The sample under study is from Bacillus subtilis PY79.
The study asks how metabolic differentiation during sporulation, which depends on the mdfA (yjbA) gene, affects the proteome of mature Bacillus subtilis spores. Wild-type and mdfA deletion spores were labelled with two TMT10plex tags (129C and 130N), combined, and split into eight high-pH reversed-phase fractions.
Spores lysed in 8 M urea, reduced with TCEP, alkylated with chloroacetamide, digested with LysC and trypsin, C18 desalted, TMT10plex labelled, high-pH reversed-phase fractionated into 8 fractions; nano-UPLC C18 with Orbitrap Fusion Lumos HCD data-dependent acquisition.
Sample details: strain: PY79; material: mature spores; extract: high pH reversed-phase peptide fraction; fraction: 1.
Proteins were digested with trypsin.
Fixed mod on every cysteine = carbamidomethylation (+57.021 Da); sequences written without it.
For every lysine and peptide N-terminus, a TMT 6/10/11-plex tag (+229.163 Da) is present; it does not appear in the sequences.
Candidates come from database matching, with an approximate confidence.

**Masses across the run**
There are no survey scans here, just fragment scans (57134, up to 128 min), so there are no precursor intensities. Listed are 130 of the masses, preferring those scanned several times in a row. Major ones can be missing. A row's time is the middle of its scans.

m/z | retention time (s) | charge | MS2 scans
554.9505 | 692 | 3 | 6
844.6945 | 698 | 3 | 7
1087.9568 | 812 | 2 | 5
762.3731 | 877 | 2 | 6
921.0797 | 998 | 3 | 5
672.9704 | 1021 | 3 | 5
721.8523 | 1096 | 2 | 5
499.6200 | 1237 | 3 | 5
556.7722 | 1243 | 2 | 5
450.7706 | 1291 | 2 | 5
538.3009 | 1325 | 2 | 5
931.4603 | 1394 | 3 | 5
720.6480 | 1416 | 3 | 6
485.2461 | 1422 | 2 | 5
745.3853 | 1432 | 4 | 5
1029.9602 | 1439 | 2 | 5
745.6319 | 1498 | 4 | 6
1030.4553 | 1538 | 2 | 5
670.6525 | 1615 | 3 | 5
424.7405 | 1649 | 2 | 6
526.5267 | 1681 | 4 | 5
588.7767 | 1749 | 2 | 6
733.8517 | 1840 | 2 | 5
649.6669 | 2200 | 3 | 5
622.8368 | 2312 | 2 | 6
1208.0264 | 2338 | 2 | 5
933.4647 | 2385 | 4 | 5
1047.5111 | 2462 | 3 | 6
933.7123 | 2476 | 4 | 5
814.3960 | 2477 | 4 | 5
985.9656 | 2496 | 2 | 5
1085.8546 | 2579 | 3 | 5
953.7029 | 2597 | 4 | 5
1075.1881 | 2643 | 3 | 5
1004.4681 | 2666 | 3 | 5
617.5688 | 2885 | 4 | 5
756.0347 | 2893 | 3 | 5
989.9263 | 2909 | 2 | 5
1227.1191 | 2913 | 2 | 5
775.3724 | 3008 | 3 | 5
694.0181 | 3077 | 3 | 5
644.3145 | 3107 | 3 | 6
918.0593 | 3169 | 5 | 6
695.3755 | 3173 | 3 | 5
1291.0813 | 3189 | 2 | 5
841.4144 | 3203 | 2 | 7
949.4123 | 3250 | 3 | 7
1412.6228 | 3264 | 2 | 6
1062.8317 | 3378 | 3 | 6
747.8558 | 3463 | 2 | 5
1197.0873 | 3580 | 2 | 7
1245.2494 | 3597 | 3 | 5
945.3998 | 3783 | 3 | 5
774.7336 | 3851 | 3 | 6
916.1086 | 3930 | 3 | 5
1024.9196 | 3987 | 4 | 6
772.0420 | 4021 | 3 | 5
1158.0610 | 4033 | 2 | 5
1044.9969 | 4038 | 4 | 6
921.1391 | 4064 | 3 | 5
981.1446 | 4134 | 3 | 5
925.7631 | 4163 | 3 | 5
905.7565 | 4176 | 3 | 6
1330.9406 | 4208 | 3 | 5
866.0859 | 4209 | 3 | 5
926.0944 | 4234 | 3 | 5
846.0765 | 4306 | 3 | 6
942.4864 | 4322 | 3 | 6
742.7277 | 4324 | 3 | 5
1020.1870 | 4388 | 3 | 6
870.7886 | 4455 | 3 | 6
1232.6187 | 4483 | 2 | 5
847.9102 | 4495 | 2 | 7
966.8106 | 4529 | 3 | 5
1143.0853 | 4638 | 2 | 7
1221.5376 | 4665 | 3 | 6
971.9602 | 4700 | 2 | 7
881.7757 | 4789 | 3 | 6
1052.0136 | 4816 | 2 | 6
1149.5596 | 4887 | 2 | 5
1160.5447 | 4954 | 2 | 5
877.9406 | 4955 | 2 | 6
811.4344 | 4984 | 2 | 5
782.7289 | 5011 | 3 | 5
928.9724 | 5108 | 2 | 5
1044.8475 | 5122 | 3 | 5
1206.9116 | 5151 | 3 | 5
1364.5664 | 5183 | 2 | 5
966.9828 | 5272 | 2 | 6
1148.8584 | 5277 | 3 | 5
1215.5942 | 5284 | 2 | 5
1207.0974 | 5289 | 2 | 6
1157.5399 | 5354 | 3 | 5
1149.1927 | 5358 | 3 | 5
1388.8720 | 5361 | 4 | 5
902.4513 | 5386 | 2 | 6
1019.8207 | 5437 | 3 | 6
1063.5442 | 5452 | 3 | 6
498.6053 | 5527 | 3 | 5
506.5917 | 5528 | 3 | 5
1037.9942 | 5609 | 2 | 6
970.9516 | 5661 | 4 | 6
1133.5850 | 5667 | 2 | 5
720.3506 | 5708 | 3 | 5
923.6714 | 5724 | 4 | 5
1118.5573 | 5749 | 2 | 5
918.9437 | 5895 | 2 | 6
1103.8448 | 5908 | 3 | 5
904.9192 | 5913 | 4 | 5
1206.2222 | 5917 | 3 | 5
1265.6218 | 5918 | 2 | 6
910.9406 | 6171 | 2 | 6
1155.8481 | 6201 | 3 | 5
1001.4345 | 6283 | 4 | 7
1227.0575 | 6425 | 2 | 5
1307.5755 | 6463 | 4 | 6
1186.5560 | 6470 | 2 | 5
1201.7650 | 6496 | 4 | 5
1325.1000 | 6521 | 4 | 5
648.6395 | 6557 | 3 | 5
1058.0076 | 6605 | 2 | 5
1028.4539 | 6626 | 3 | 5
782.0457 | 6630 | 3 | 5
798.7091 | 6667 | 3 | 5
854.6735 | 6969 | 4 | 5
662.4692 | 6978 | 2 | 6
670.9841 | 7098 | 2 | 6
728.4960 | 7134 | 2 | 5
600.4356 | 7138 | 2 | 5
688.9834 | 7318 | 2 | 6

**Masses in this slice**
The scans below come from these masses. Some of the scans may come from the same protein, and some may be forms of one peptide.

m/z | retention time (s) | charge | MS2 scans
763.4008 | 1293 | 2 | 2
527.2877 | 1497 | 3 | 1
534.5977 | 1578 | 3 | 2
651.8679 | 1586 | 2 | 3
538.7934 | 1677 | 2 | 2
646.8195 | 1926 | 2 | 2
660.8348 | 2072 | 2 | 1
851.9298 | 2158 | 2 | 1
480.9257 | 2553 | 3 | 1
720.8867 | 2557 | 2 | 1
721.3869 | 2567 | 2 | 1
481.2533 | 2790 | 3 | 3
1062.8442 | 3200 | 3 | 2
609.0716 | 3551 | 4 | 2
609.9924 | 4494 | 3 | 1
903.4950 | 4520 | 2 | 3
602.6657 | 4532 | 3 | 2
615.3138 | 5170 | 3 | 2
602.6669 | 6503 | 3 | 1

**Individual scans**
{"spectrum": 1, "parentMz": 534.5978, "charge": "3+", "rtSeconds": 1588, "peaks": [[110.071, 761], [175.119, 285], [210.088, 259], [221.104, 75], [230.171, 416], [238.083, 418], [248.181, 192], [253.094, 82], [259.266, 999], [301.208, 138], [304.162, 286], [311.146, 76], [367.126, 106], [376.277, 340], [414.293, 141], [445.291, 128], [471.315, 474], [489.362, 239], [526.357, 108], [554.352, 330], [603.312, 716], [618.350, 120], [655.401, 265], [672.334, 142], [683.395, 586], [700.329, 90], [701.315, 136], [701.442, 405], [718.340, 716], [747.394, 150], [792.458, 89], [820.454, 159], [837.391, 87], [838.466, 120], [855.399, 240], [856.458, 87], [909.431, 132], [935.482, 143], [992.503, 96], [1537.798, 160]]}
Candidates:
  ALGM(ox)EHDGIEER (0.99)
Protein: Alpha-galactosidase (melA, O34645)
Identified fragments: 175.12 [y1]; 304.16 [y2]; 603.31 [y5]; 718.34 [y6]; 855.40 [y7]; 301.21 [b1]; 414.29 [b2]; 471.32 [b3]; 618.35 [b4]; 747.39 [b5]; 700.33 [y6-H2O]; 701.32 [y6-NH3]; 837.39 [y7-H2O]; 554.35 [b4-CH4SO]; 683.40 [b5-CH4SO]; 820.45 [b6-CH4SO]; 935.48 [b7-CH4SO]; 992.50 [b8-CH4SO]; 253.09 [int HD]; 110.07 [immonium H]; 230.17 [intact tag]

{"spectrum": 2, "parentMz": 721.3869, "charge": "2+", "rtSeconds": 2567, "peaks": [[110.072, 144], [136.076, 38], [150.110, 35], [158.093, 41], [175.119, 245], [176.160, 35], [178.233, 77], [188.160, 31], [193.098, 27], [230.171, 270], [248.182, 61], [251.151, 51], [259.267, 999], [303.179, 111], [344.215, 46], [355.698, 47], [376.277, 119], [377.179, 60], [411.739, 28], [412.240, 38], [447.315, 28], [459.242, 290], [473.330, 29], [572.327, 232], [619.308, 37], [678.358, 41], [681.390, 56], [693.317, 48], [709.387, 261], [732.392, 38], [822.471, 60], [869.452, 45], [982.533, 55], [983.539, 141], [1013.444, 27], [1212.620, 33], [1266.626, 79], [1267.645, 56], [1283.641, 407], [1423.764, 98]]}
Candidates:
  NDLHLLESDR isolated at M+1 (0.99)
Protein: Putative NAD(P)H nitroreductase YfkO (yfkO, O34475)
Identified fragments: 175.12 [y1]; 377.18 [y3]; 619.31 [y5]; 732.39 [y6]; 869.45 [y7]; 982.53 [y8]; 344.22 [b1]; 459.24 [b2]; 572.33 [b3]; 709.39 [b4]; 822.47 [b5]; 411.74 [b5²⁺]; 158.09 [y1-NH3]; 681.39 [a4]; 110.07 [immonium H]; 230.17 [intact tag]; 412.24 [b5²⁺+i]; 983.54 [y8+i]

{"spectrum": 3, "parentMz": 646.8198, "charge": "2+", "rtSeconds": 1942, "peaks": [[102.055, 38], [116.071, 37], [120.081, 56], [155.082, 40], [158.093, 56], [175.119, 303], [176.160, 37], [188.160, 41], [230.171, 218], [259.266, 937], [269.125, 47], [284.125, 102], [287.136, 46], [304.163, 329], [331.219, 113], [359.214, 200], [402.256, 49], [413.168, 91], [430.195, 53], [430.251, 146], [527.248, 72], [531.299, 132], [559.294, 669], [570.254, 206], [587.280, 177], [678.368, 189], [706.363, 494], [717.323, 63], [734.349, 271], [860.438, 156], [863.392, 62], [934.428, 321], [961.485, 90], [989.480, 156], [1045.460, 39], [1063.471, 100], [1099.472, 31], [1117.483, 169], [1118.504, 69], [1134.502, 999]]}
Candidates:
  EAEFPGEER (0.99)
Protein: 2,3-bisphosphoglycerate-independent phosphoglycerate mutase (gpmI, P39773)
Identified fragments: 175.12 [y1]; 304.16 [y2]; 587.28 [y5]; 734.35 [y6]; 863.39 [y7]; 934.43 [y8]; 359.21 [b1]; 430.25 [b2]; 559.29 [b3]; 706.36 [b4]; 860.44 [b6]; 989.48 [b7]; 158.09 [y1-NH3]; 287.14 [y2-NH3]; 570.25 [y5-NH3]; 717.32 [y6-NH3]; 331.22 [a1]; 402.26 [a2]; 531.30 [a3]; 678.37 [a4]; 961.49 [a7]; 155.08 [int PG]; 284.13 [int PGE]; 413.17 [int PGEE]; 102.06 [immonium E]; 120.08 [immonium F]; 230.17 [intact tag]

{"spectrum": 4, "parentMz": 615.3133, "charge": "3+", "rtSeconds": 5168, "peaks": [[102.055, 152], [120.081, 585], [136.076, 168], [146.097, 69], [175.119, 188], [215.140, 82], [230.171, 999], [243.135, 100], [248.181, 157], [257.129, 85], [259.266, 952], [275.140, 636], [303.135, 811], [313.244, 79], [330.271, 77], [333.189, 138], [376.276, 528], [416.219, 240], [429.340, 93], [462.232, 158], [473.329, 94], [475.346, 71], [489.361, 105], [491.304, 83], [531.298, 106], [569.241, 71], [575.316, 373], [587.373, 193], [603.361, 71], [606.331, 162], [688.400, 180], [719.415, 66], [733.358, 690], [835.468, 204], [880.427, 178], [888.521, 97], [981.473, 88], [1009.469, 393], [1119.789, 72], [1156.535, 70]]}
Candidates:
  VSDSDFEFILETGR (0.99)
Protein: Putative NAD(P)H nitroreductase YfkO (yfkO, O34475)
Identified fragments: 175.12 [y1]; 333.19 [y3]; 462.23 [y4]; 575.32 [y5]; 688.40 [y6]; 835.47 [y7]; 531.30 [b3]; 733.36 [b5]; 880.43 [b6]; 1009.47 [b7]; 1156.54 [b8]; 981.47 [a7]; 102.06 [immonium E]; 120.08 [immonium F]; 230.17 [intact tag]

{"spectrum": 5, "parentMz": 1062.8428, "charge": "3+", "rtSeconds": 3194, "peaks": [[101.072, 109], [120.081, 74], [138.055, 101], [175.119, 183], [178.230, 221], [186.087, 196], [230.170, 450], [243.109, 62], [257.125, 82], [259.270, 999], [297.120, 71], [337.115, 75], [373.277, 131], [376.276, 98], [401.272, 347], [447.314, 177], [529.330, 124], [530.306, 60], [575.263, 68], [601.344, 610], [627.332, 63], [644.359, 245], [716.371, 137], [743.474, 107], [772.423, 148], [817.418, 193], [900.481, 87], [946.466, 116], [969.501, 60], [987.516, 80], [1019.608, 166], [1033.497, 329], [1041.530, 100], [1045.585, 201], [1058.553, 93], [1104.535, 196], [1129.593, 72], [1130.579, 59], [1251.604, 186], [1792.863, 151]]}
Candidates:
  RQNQQSASGQGQYGTEFGSETDAQQVR (0.90)
Protein: Small, acid-soluble spore protein gamma-type (sspE, B1NAM2)
Identified fragments: 175.12 [y1]; 530.31 [y4]; 601.34 [y5]; 716.37 [y6]; 817.42 [y7]; 946.47 [y8]; 1033.50 [y9]; 1129.59 [b8]; 243.11 [int GQG]; 101.07 [immonium Q]; 120.08 [immonium F]; 230.17 [intact tag]

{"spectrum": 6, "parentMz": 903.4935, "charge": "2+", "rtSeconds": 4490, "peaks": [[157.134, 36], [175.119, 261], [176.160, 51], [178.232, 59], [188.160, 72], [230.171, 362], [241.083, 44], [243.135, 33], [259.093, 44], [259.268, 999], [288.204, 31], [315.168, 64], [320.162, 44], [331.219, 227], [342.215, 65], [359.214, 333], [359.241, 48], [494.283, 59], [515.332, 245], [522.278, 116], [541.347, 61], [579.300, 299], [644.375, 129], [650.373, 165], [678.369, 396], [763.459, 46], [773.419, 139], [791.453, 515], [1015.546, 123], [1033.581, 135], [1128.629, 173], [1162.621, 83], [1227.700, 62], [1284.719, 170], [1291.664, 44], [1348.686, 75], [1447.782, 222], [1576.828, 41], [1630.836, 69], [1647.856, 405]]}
Candidates:
  EYGVLIEEEGVALR (0.99)
Protein: Putative peroxiredoxin YkuU (ykuU, O34564)
Identified fragments: 175.12 [y1]; 288.20 [y2]; 359.24 [y3]; 515.33 [y5]; 644.38 [y6]; 773.42 [y7]; 1015.55 [y9]; 1128.63 [y10]; 1227.70 [y11]; 1284.72 [y12]; 1447.78 [y13]; 359.21 [b1]; 522.28 [b2]; 579.30 [b3]; 678.37 [b4]; 791.45 [b5]; 1033.58 [b7]; 1162.62 [b8]; 1291.66 [b9]; 1348.69 [b10]; 342.22 [y3-NH3]; 331.22 [a1]; 494.28 [a2]; 650.37 [a4]; 763.46 [a5]; 241.08 [int EE-H2O]; 243.14 [int IE]; 259.09 [int EE]; 320.16 [int YGV]; 230.17 [intact tag]

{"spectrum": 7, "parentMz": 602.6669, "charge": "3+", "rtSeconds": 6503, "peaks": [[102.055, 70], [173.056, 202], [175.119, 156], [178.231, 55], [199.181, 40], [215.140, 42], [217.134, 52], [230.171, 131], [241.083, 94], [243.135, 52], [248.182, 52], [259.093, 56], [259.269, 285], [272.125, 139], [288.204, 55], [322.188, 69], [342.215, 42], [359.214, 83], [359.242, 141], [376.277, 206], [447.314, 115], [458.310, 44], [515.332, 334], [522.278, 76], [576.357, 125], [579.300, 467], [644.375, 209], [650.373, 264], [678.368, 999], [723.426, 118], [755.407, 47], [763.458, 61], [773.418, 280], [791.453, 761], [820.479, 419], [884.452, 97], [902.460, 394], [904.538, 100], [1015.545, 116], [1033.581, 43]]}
The same neutral mass as scan 6, in a different charge state, but 34 min later. Shared peaks include scan 6's b7, y1, y2, y3, y5, y6, y7 and y9.
Candidates:
  EYGVLIEEEGVALR (0.99)
Protein: Putative peroxiredoxin YkuU (ykuU, O34564)
Identified fragments: 175.12 [y1]; 288.20 [y2]; 359.24 [y3]; 458.31 [y4]; 515.33 [y5]; 644.38 [y6]; 773.42 [y7]; 902.46 [y8]; 1015.55 [y9]; 359.21 [b1]; 522.28 [b2]; 579.30 [b3]; 678.37 [b4]; 791.45 [b5]; 904.54 [b6]; 1033.58 [b7]; 342.22 [y3-NH3]; 755.41 [y7-H2O]; 884.45 [y8-H2O]; 650.37 [a4]; 763.46 [a5]; 215.14 [int IE-CO]; 241.08 [int EE-H2O]; 243.14 [int IE]; 259.09 [int EE]; 102.06 [immonium E]; 230.17 [intact tag]

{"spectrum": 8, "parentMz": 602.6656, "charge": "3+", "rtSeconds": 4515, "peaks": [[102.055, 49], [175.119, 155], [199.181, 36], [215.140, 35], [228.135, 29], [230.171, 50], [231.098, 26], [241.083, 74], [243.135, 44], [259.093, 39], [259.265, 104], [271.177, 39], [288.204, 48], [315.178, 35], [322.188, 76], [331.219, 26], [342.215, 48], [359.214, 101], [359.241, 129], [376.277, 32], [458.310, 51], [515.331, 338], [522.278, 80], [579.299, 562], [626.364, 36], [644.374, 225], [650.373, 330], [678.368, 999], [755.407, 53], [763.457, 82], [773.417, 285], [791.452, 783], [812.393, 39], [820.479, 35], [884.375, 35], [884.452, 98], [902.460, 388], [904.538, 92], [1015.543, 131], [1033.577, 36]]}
The same neutral mass as scan 6, in a different charge state and at about the same time. The peaks in common include scan 6's b7, y1, y2, y3, y5, y6, y7 and y9.
Candidates:
  EYGVLIEEEGVALR (0.99)
Protein: Putative peroxiredoxin YkuU (ykuU, O34564)
Identified fragments: 175.12 [y1]; 288.20 [y2]; 359.24 [y3]; 458.31 [y4]; 515.33 [y5]; 644.37 [y6]; 773.42 [y7]; 902.46 [y8]; 1015.54 [y9]; 359.21 [b1]; 522.28 [b2]; 579.30 [b3]; 678.37 [b4]; 791.45 [b5]; 904.54 [b6]; 1033.58 [b7]; 271.18 [y2-NH3]; 342.22 [y3-NH3]; 626.36 [y6-H2O]; 755.41 [y7-H2O]; 884.45 [y8-H2O]; 331.22 [a1]; 650.37 [a4]; 763.46 [a5]; 215.14 [int IE-CO]; 228.14 [int GVA]; 231.10 [int EE-CO]; 241.08 [int EE-H2O]; 243.14 [int IE]; 259.09 [int EE]; 102.06 [immonium E]; 230.17 [intact tag]

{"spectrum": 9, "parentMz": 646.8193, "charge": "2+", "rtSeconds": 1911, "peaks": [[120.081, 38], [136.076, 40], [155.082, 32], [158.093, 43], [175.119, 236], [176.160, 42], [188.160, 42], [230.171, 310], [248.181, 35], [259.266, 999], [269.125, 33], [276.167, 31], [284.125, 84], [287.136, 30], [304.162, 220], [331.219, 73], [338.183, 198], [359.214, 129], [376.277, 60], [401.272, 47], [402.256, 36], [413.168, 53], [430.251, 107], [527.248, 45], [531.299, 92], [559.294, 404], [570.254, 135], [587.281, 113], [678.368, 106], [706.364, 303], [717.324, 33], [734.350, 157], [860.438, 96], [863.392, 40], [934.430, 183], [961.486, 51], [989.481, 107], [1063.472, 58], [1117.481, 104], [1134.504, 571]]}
Same precursor as scan 3. The peaks in common include that scan's b6, b7, y1, y2, y5, y6, y7 and y8.
Candidates:
  EAEFPGEER (0.99)
Protein: 2,3-bisphosphoglycerate-independent phosphoglycerate mutase (gpmI, P39773)
Identified fragments: 175.12 [y1]; 304.16 [y2]; 587.28 [y5]; 734.35 [y6]; 863.39 [y7]; 934.43 [y8]; 359.21 [b1]; 430.25 [b2]; 559.29 [b3]; 706.36 [b4]; 860.44 [b6]; 989.48 [b7]; 158.09 [y1-NH3]; 287.14 [y2-NH3]; 570.25 [y5-NH3]; 717.32 [y6-NH3]; 331.22 [a1]; 402.26 [a2]; 531.30 [a3]; 678.37 [a4]; 961.49 [a7]; 155.08 [int PG]; 284.13 [int PGE]; 413.17 [int PGEE]; 120.08 [immonium F]; 230.17 [intact tag]

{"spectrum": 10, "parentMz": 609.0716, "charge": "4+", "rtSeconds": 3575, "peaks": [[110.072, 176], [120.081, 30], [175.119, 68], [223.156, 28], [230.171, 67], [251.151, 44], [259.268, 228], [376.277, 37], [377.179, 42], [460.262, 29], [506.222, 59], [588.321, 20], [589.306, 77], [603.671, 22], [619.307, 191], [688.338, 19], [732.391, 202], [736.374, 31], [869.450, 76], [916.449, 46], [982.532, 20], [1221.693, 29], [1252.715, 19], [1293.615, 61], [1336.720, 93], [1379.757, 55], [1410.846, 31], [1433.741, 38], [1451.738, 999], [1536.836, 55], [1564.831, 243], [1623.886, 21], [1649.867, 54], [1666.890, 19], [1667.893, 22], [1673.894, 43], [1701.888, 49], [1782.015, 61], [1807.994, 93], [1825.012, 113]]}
Candidates:
  TEEFQKN(deam)DLHLLESDR (0.95)
Protein: Putative NAD(P)H nitroreductase YfkO (yfkO, O34475)
Identified fragments: 175.12 [y1]; 377.18 [y3]; 506.22 [y4]; 619.31 [y5]; 732.39 [y6]; 869.45 [y7]; 982.53 [y8]; 460.26 [b2]; 589.31 [b3]; 736.37 [b4]; 1221.69 [b6]; 1336.72 [b7]; 1451.74 [b8]; 1564.83 [b9]; 1701.89 [b10]; 1433.74 [b8-H2O]; 1536.84 [a9]; 1673.89 [a10]; 223.16 [int LH-CO]; 251.15 [int LH]; 588.32 [int KN(deam)D]; 110.07 [immonium H]; 120.08 [immonium F]; 230.17 [intact tag]

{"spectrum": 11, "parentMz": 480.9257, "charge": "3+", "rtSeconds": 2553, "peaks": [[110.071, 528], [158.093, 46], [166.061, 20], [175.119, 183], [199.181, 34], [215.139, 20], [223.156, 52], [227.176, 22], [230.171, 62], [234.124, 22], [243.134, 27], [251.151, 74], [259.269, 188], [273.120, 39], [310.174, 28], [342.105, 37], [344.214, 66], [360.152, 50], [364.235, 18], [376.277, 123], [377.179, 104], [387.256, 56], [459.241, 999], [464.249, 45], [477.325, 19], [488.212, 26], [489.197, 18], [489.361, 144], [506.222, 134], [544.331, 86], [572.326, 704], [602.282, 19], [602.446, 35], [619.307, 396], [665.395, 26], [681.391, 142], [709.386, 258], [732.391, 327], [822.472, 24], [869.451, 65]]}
Compared with scan 10, this peptide measures about 992.50 Da lighter. Shared peaks include scan 10's y1, y3, y4, y5, y6 and y7. Shifted by that mass: that scan's b7 to 344.21 (b1 here), b8 to 459.24 (b2 here), b9 to 572.33 (b3 here), b10 to 709.39 (b4 here).
Candidates:
  NDLHLLESDR (0.99)
Protein: Putative NAD(P)H nitroreductase YfkO (yfkO, O34475)
Identified fragments: 175.12 [y1]; 377.18 [y3]; 506.22 [y4]; 619.31 [y5]; 732.39 [y6]; 869.45 [y7]; 344.21 [b1]; 459.24 [b2]; 572.33 [b3]; 709.39 [b4]; 822.47 [b5]; 158.09 [y1-NH3]; 273.12 [y2-NH3]; 360.15 [y3-NH3]; 488.21 [y4-H2O]; 489.20 [y4-NH3]; 602.28 [y5-NH3]; 544.33 [a3]; 681.39 [a4]; 199.18 [int LL-CO]; 215.14 [int LE-CO]; 223.16 [int LH-CO]; 227.18 [int LL]; 243.13 [int LE]; 251.15 [int LH]; 364.24 [int LHL]; 110.07 [immonium H]; 230.17 [intact tag]

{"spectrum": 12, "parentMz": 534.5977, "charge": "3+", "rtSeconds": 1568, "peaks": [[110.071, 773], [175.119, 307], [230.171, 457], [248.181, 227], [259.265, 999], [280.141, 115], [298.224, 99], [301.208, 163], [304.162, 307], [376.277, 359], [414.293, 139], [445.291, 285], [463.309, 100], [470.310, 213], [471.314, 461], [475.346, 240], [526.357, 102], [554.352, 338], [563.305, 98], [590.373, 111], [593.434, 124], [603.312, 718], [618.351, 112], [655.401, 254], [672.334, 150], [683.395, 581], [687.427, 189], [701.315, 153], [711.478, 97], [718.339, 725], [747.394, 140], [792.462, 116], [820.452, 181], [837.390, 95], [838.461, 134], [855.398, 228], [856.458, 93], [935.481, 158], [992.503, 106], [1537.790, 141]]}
The same precursor as scan 1 and at about the same time. Recurring here: scan 1's b3, b4, b5, y1, y2, y5, y6 and y7.
Candidates:
  ALGM(ox)EHDGIEER (0.99)
Protein: Alpha-galactosidase (melA, O34645)
Identified fragments: 175.12 [y1]; 304.16 [y2]; 603.31 [y5]; 718.34 [y6]; 855.40 [y7]; 301.21 [b1]; 414.29 [b2]; 471.31 [b3]; 618.35 [b4]; 747.39 [b5]; 701.32 [y6-NH3]; 837.39 [y7-H2O]; 554.35 [b4-CH4SO]; 683.40 [b5-CH4SO]; 820.45 [b6-CH4SO]; 935.48 [b7-CH4SO]; 992.50 [b8-CH4SO]; 110.07 [immonium H]; 230.17 [intact tag]

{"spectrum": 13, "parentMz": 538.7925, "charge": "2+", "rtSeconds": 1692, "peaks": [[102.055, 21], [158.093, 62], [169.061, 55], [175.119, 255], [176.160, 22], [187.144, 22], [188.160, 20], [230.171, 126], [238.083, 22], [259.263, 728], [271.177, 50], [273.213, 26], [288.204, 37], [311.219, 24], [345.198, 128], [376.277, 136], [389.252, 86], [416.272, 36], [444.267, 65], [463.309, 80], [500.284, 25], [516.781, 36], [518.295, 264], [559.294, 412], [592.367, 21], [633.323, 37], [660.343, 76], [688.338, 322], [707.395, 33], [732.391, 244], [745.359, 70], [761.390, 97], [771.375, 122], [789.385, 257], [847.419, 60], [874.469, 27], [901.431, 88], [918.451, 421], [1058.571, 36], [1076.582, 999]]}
Candidates:
  DVDETLR (0.99)
Protein: Putative peroxiredoxin YkuU (ykuU, O34564)
Identified fragments: 175.12 [y1]; 288.20 [y2]; 389.25 [y3]; 518.30 [y4]; 633.32 [y5]; 732.39 [y6]; 345.20 [b1]; 444.27 [b2]; 559.29 [b3]; 688.34 [b4]; 789.39 [b5]; 158.09 [y1-NH3]; 271.18 [y2-NH3]; 500.28 [y4-H2O]; 771.38 [b5-H2O]; 416.27 [a2]; 660.34 [a4]; 761.39 [a5]; 1076.58 [prec]; 102.06 [immonium E]; 230.17 [intact tag]

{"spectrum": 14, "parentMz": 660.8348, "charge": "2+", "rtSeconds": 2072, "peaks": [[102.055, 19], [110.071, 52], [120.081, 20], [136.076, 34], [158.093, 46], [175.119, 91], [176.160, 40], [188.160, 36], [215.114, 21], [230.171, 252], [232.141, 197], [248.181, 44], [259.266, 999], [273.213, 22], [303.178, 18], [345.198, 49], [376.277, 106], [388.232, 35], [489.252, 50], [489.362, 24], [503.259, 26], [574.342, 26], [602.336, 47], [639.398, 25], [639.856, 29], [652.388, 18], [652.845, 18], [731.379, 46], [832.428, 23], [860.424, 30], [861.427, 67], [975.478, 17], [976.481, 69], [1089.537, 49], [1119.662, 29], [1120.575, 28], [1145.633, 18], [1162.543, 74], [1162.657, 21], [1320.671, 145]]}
Candidates:
  DSGIEEIDGR isolated at M+1 (0.99)
Protein: ATP-dependent protease PrkA (prkA, P39134)
Identified fragments: 175.12 [y1]; 232.14 [y2]; 975.48 [y9]; 345.20 [b1]; 489.25 [b3]; 602.34 [b4]; 731.38 [b5]; 860.42 [b6]; 158.09 [y1-NH3]; 215.11 [y2-NH3]; 574.34 [a4]; 832.43 [a6]; 102.06 [immonium E]; 230.17 [intact tag]; 861.43 [b6+i]; 976.48 [y9+i]

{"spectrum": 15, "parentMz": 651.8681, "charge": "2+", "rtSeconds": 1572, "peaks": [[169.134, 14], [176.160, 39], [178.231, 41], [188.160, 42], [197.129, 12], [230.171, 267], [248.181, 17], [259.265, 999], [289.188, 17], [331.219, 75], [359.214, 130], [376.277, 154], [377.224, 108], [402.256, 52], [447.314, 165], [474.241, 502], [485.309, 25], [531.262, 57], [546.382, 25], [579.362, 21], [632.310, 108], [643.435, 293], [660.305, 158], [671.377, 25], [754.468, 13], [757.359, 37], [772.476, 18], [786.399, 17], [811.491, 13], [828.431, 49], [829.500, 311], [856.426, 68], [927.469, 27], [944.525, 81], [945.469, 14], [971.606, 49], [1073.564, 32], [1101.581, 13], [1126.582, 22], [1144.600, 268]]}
Candidates:
  EN(deam)GEPVAK (0.99)
Protein: 2,3-bisphosphoglycerate-independent phosphoglycerate mutase (gpmI, P39773)
Identified fragments: 376.28 [y1]; 447.31 [y2]; 546.38 [y3]; 643.44 [y4]; 772.48 [y5]; 829.50 [y6]; 944.53 [y7]; 359.21 [b1]; 474.24 [b2]; 531.26 [b3]; 660.31 [b4]; 757.36 [b5]; 856.43 [b6]; 927.47 [b7]; 754.47 [y5-H2O]; 811.49 [y6-H2O]; 331.22 [a1]; 632.31 [a4]; 828.43 [a6]; 169.13 [int PV-CO]; 197.13 [int PV]; 230.17 [intact tag]

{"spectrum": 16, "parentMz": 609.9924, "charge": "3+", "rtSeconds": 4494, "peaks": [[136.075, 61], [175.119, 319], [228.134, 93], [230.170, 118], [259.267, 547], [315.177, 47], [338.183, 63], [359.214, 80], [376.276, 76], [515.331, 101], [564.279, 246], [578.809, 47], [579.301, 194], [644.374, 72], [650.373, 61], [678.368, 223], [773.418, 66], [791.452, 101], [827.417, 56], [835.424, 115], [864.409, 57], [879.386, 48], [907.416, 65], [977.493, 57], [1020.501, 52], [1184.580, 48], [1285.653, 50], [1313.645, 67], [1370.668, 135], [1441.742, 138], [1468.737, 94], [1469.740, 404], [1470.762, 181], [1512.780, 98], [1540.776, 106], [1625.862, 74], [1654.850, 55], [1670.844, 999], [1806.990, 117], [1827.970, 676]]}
Relative to scan 7, this peptide measures about 21.98 Da heavier. Shared peaks include scan 7's b1, b3, b4, b5, y1, y5, y6 and y7.
Candidates:
  EYGVLIEEEGVALR with a sodium ion in place of a proton (+21.982 Da) (unlocalised) (0.90)
Protein: Putative peroxiredoxin YkuU (ykuU, O34564)
Identified fragments: 175.12 [y1]; 515.33 [y5]; 644.37 [y6]; 773.42 [y7]; 359.21 [b1]; 579.30 [b3]; 678.37 [b4]; 791.45 [b5]; 1313.65 [b9]; 1370.67 [b10]; 1469.74 [b11]; 1540.78 [b12]; 907.42 [y8-NH3]; 1020.50 [y9-NH3]; 650.37 [a4]; 1285.65 [a9]; 1441.74 [a11]; 1512.78 [a12]; 1827.97 [prec]; 228.13 [int GVA]; 136.08 [immonium Y]; 230.17 [intact tag]

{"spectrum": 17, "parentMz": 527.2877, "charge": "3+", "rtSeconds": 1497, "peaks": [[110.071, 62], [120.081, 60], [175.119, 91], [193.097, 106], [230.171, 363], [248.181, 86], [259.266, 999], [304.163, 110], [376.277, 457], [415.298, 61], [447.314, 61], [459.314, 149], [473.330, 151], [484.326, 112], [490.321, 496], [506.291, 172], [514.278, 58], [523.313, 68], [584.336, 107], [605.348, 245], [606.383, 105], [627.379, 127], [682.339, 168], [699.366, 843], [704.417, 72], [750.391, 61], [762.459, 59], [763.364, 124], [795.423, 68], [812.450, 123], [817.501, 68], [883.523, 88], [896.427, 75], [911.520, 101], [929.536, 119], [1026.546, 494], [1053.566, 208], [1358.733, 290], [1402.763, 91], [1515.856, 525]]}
Candidates:
  M(ox)RDDIVN(deam)NK (0.98)
Protein: Alpha-galactosidase (melA, O34645)
Identified fragments: 376.28 [y1]; 490.32 [y2]; 605.35 [y3]; 704.42 [y4]; 817.50 [y5]; 763.36 [b4]; 584.34 [b3-CH4SO]; 699.37 [b4-CH4SO]; 812.45 [b5-CH4SO]; 911.52 [b6-CH4SO]; 1026.55 [b7-CH4SO]; 230.17 [intact tag]

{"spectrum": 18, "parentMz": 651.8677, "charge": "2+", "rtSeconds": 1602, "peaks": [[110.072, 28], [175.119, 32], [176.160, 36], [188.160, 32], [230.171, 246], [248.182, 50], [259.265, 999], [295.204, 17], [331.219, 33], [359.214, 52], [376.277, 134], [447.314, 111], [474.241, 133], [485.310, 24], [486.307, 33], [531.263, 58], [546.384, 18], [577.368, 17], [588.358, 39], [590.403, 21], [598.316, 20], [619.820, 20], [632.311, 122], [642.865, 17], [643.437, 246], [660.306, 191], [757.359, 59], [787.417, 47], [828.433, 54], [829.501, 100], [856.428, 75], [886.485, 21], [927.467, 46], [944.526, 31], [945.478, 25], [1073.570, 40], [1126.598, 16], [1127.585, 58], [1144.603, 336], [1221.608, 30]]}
The same precursor as scan 15. Shared peaks include scan 15's b6, b7, y1, y2, y3, y4, y6 and y7.
Candidates:
  EN(deam)GEPVAK (0.99)
Protein: 2,3-bisphosphoglycerate-independent phosphoglycerate mutase (gpmI, P39773)
Identified fragments: 376.28 [y1]; 447.31 [y2]; 546.38 [y3]; 643.44 [y4]; 829.50 [y6]; 944.53 [y7]; 359.21 [b1]; 474.24 [b2]; 531.26 [b3]; 660.31 [b4]; 757.36 [b5]; 856.43 [b6]; 927.47 [b7]; 331.22 [a1]; 632.31 [a4]; 828.43 [a6]; 642.87 [prec-H2O²⁺]; 230.17 [intact tag]

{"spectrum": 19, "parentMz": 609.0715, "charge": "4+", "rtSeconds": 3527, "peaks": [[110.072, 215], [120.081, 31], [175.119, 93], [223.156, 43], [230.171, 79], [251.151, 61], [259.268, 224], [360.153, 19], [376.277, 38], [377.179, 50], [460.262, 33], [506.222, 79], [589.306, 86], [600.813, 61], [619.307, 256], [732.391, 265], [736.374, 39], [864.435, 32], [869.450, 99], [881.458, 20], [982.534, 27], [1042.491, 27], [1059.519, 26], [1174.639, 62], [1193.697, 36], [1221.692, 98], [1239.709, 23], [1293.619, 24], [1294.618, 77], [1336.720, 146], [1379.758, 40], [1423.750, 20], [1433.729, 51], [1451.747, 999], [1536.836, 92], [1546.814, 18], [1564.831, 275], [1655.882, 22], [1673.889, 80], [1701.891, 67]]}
Same precursor as scan 10. The peaks in common include scan 10's b10, y1, y3, y4, y5, y6, y7 and y8.
Candidates:
  TEEFQKN(deam)DLHLLESDR (0.98)
Protein: Putative NAD(P)H nitroreductase YfkO (yfkO, O34475)
Identified fragments: 175.12 [y1]; 377.18 [y3]; 506.22 [y4]; 619.31 [y5]; 732.39 [y6]; 869.45 [y7]; 982.53 [y8]; 460.26 [b2]; 589.31 [b3]; 736.37 [b4]; 864.44 [b5]; 1221.69 [b6]; 1336.72 [b7]; 1451.75 [b8]; 1564.83 [b9]; 1701.89 [b10]; 360.15 [y3-NH3]; 1433.73 [b8-H2O]; 1546.81 [b9-H2O]; 1193.70 [a6]; 1423.75 [a8]; 1536.84 [a9]; 1673.89 [a10]; 223.16 [int LH-CO]; 251.15 [int LH]; 110.07 [immonium H]; 120.08 [immonium F]; 230.17 [intact tag]

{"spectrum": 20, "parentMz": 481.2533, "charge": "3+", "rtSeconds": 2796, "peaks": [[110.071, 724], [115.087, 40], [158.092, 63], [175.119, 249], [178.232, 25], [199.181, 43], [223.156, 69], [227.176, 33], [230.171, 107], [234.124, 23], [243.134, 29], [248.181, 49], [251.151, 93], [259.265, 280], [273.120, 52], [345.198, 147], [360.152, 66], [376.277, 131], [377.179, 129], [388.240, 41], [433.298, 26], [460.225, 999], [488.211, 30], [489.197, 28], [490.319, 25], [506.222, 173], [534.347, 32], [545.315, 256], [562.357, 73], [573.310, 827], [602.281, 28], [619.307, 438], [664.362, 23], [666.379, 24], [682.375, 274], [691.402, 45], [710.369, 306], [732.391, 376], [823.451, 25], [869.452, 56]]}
Compared with scan 11, the neutral mass is about 0.98 Da heavier. Shared peaks include scan 11's y1, y3, y4, y5, y6 and y7. Shifted by that mass: scan 11's b1 to 345.20, b2 to 460.23, b3 to 573.31, b4 to 710.37, b5 to 823.45.
Candidates:
  N(deam)DLHLLESDR (0.99)
Protein: Putative NAD(P)H nitroreductase YfkO (yfkO, O34475)
Identified fragments: 175.12 [y1]; 377.18 [y3]; 506.22 [y4]; 619.31 [y5]; 732.39 [y6]; 869.45 [y7]; 345.20 [b1]; 460.23 [b2]; 573.31 [b3]; 710.37 [b4]; 823.45 [b5]; 158.09 [y1-NH3]; 273.12 [y2-NH3]; 360.15 [y3-NH3]; 488.21 [y4-H2O]; 489.20 [y4-NH3]; 602.28 [y5-NH3]; 545.32 [a3]; 682.38 [a4]; 199.18 [int LL-CO]; 223.16 [int LH-CO]; 227.18 [int LL]; 243.13 [int LE]; 251.15 [int LH]; 110.07 [immonium H]; 230.17 [intact tag]

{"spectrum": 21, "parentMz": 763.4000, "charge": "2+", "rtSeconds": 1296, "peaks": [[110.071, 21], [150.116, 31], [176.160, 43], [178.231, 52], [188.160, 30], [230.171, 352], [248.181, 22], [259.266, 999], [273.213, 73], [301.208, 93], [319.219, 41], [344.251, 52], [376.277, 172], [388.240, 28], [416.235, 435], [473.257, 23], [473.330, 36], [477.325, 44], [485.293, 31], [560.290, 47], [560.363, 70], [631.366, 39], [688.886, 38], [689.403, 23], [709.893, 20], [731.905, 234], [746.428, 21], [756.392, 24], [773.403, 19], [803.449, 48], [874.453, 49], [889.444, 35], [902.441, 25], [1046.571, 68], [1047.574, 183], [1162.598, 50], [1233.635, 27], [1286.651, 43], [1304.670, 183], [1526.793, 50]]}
Candidates:
  AN(deam)GSVGGEM(ox)TK (0.99)
Protein: Small, acid-soluble spore protein D (sspD, P04833)
Identified fragments: 376.28 [y1]; 477.33 [y2]; 301.21 [b1]; 416.24 [b2]; 473.26 [b3]; 560.29 [b4]; 773.40 [b7]; 902.44 [b8]; 560.36 [y3-CH4SO]; 689.40 [y4-CH4SO]; 746.43 [y5-CH4SO]; 803.45 [y6-CH4SO]; 1046.57 [y9-CH4SO]; 273.21 [a1]; 388.24 [a2]; 874.45 [a8]; 230.17 [intact tag]

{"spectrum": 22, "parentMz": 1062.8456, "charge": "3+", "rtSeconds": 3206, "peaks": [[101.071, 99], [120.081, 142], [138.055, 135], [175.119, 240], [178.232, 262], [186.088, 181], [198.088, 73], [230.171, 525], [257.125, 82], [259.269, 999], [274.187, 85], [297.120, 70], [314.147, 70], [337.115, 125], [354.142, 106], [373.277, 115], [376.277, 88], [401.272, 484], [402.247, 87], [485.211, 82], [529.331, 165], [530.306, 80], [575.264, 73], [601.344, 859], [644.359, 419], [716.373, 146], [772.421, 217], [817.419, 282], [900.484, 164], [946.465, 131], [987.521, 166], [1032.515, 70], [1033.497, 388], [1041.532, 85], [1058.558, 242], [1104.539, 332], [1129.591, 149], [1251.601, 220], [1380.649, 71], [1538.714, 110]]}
Same precursor as scan 5 and at about the same time. Shared peaks include scan 5's b8, y1, y4, y5, y6, y7, y8 and y9.
Candidates:
  RQNQQSASGQGQYGTEFGSETDAQQVR (0.90)
Protein: Small, acid-soluble spore protein gamma-type (sspE, B1NAM2)
Identified fragments: 175.12 [y1]; 274.19 [y2]; 402.25 [y3]; 530.31 [y4]; 601.34 [y5]; 716.37 [y6]; 817.42 [y7]; 946.47 [y8]; 1033.50 [y9]; 1129.59 [b8]; 314.15 [int QGQ]; 101.07 [immonium Q]; 120.08 [immonium F]; 230.17 [intact tag]

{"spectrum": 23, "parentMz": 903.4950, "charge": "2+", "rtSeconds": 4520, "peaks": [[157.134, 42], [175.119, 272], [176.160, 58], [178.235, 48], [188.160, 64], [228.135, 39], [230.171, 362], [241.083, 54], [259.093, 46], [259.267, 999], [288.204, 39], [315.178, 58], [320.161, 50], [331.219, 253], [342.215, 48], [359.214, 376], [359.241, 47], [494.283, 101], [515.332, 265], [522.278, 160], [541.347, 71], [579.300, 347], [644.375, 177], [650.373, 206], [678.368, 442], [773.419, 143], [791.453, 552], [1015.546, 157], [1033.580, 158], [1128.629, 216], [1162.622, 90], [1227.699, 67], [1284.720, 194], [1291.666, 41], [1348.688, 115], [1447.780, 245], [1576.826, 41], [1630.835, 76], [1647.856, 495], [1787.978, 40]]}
Same neutral mass as scan 8, at another charge and at about the same time. Recurring here: that scan's b7, y1, y2, y3, y5, y6, y7 and y9.
Candidates:
  EYGVLIEEEGVALR (0.99)
Protein: Putative peroxiredoxin YkuU (ykuU, O34564)
Identified fragments: 175.12 [y1]; 288.20 [y2]; 359.24 [y3]; 515.33 [y5]; 644.38 [y6]; 773.42 [y7]; 1015.55 [y9]; 1128.63 [y10]; 1227.70 [y11]; 1284.72 [y12]; 359.21 [b1]; 522.28 [b2]; 579.30 [b3]; 678.37 [b4]; 791.45 [b5]; 1033.58 [b7]; 1162.62 [b8]; 1291.67 [b9]; 1348.69 [b10]; 342.22 [y3-NH3]; 331.22 [a1]; 494.28 [a2]; 650.37 [a4]; 228.14 [int GVA]; 241.08 [int EE-H2O]; 259.09 [int EE]; 320.16 [int YGV]; 230.17 [intact tag]

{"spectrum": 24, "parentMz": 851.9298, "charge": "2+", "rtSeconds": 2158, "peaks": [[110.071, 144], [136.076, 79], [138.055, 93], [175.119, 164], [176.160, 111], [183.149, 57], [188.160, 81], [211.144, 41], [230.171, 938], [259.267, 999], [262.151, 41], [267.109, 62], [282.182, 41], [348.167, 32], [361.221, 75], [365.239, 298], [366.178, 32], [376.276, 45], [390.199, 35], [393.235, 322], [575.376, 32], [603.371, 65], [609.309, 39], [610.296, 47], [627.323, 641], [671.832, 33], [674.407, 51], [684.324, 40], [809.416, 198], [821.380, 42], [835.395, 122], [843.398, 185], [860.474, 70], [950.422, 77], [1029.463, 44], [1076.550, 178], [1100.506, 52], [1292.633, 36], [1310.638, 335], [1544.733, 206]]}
Candidates:
  YPLAADTN(deam)HEVSR (0.99)
Protein: Putative peroxiredoxin YkuU (ykuU, O34564)
Identified fragments: 175.12 [y1]; 262.15 [y2]; 361.22 [y3]; 627.32 [y5]; 843.40 [y7]; 1029.46 [y9]; 1100.51 [y10]; 1310.64 [y12]; 393.24 [b1]; 603.37 [b3]; 674.41 [b4]; 860.47 [b6]; 1076.55 [b8]; 671.83 [b10²⁺]; 609.31 [y5-H2O]; 610.30 [y5-NH3]; 1292.63 [y12-H2O]; 365.24 [a1]; 575.38 [a3]; 183.15 [int PL-CO]; 211.14 [int PL]; 267.11 [int HE]; 282.18 [int PLA]; 348.17 [int HEV-H2O]; 366.18 [int HEV]; 110.07 [immonium H]; 136.08 [immonium Y]; 230.17 [intact tag]

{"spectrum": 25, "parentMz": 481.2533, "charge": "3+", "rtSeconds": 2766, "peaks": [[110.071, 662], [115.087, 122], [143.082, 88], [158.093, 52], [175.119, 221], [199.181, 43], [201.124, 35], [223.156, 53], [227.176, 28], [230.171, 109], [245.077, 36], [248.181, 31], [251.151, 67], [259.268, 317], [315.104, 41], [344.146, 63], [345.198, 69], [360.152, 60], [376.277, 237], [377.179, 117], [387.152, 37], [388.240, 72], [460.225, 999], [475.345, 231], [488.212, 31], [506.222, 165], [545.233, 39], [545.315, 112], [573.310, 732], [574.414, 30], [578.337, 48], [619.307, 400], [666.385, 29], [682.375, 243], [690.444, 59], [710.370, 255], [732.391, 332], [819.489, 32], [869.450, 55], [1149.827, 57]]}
Same precursor as scan 20. Shared peaks include that scan's b3, b4, y1, y3, y4, y5, y6 and y7.
Candidates:
  N(deam)DLHLLESDR (0.99)
Protein: Putative NAD(P)H nitroreductase YfkO (yfkO, O34475)
Identified fragments: 175.12 [y1]; 377.18 [y3]; 506.22 [y4]; 619.31 [y5]; 732.39 [y6]; 869.45 [y7]; 345.20 [b1]; 460.23 [b2]; 573.31 [b3]; 710.37 [b4]; 158.09 [y1-NH3]; 360.15 [y3-NH3]; 488.21 [y4-H2O]; 545.32 [a3]; 682.38 [a4]; 199.18 [int LL-CO]; 223.16 [int LH-CO]; 227.18 [int LL]; 251.15 [int LH]; 110.07 [immonium H]; 230.17 [intact tag]

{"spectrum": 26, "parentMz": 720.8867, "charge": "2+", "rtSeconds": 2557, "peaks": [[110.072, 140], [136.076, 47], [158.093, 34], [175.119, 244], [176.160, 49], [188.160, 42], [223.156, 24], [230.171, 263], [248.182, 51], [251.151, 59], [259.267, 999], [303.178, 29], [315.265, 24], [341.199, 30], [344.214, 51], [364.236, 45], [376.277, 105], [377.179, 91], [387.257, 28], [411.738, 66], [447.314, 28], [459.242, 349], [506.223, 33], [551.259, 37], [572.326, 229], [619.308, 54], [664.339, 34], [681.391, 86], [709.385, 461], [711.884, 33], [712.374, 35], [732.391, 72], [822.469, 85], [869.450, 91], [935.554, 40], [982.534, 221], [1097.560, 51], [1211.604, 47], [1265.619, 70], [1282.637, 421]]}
Same neutral mass as scan 11, in a different charge state and at about the same time. The peaks in common include scan 11's b4, b5, y1, y3, y4, y5, y6 and y7.
Candidates:
  NDLHLLESDR (0.99)
Protein: Putative NAD(P)H nitroreductase YfkO (yfkO, O34475)
Identified fragments: 175.12 [y1]; 377.18 [y3]; 506.22 [y4]; 619.31 [y5]; 732.39 [y6]; 869.45 [y7]; 982.53 [y8]; 1097.56 [y9]; 344.21 [b1]; 459.24 [b2]; 572.33 [b3]; 709.39 [b4]; 822.47 [b5]; 411.74 [b5²⁺]; 935.55 [b6]; 158.09 [y1-NH3]; 681.39 [a4]; 711.88 [prec-H2O²⁺]; 712.37 [prec-NH3²⁺]; 223.16 [int LH-CO]; 251.15 [int LH]; 364.24 [int LHL]; 110.07 [immonium H]; 230.17 [intact tag]

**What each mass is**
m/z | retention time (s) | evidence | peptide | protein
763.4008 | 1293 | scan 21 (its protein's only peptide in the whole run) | AN(deam)GSVGGEM(ox)TK | sspD (rests on one peptide)
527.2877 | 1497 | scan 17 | M(ox)RDDIVN(deam)NK | melA
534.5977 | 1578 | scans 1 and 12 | ALGM(ox)EHDGIEER | melA
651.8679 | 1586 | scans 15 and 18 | EN(deam)GEPVAK | gpmI
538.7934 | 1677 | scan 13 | DVDETLR | ykuU
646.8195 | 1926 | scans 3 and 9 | EAEFPGEER | gpmI
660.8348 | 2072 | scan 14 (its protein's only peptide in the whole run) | DSGIEEIDGR isolated at M+1 | prkA (rests on one peptide)
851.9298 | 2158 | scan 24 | YPLAADTN(deam)HEVSR | ykuU
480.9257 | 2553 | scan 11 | NDLHLLESDR | yfkO
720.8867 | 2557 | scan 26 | NDLHLLESDR | yfkO
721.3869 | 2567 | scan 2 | NDLHLLESDR isolated at M+1 | yfkO
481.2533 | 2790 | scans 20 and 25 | N(deam)DLHLLESDR | yfkO
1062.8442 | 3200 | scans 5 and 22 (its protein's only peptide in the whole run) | RQNQQSASGQGQYGTEFGSETDAQQVR | sspE (rests on one peptide)
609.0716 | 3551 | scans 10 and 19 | TEEFQKN(deam)DLHLLESDR | yfkO
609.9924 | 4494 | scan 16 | EYGVLIEEEGVALR + a sodium ion in place of a proton (+21.982 Da) (site open) | ykuU
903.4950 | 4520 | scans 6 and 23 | EYGVLIEEEGVALR | ykuU
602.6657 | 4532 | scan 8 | EYGVLIEEEGVALR | ykuU
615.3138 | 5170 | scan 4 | VSDSDFEFILETGR | yfkO
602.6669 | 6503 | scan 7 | EYGVLIEEEGVALR | ykuU

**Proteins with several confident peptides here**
- Scans 1, 12 and 17: 2 peptides of Alpha-galactosidase (melA, O34645). These scans cover residues 182-193 and 292-300 of its 432 residues.
- Scans 2, 4, 10, 11, 19, 20, 25 and 26: 3 peptides of Putative NAD(P)H nitroreductase YfkO (yfkO, O34475). These scans cover residues 27-40 and 122-137 of its 221 residues.
- Scans 3, 9, 15 and 18: 2 peptides of 2,3-bisphosphoglycerate-independent phosphoglycerate mutase (gpmI, P39773). These scans cover residues 241-248 and 349-357 of its 511 residues.
- Scans 6, 7, 8, 13, 16, 23 and 24: 3 peptides of Putative peroxiredoxin YkuU (ykuU, O34564). These scans cover residues 102-128 and 152-158 of its 180 residues.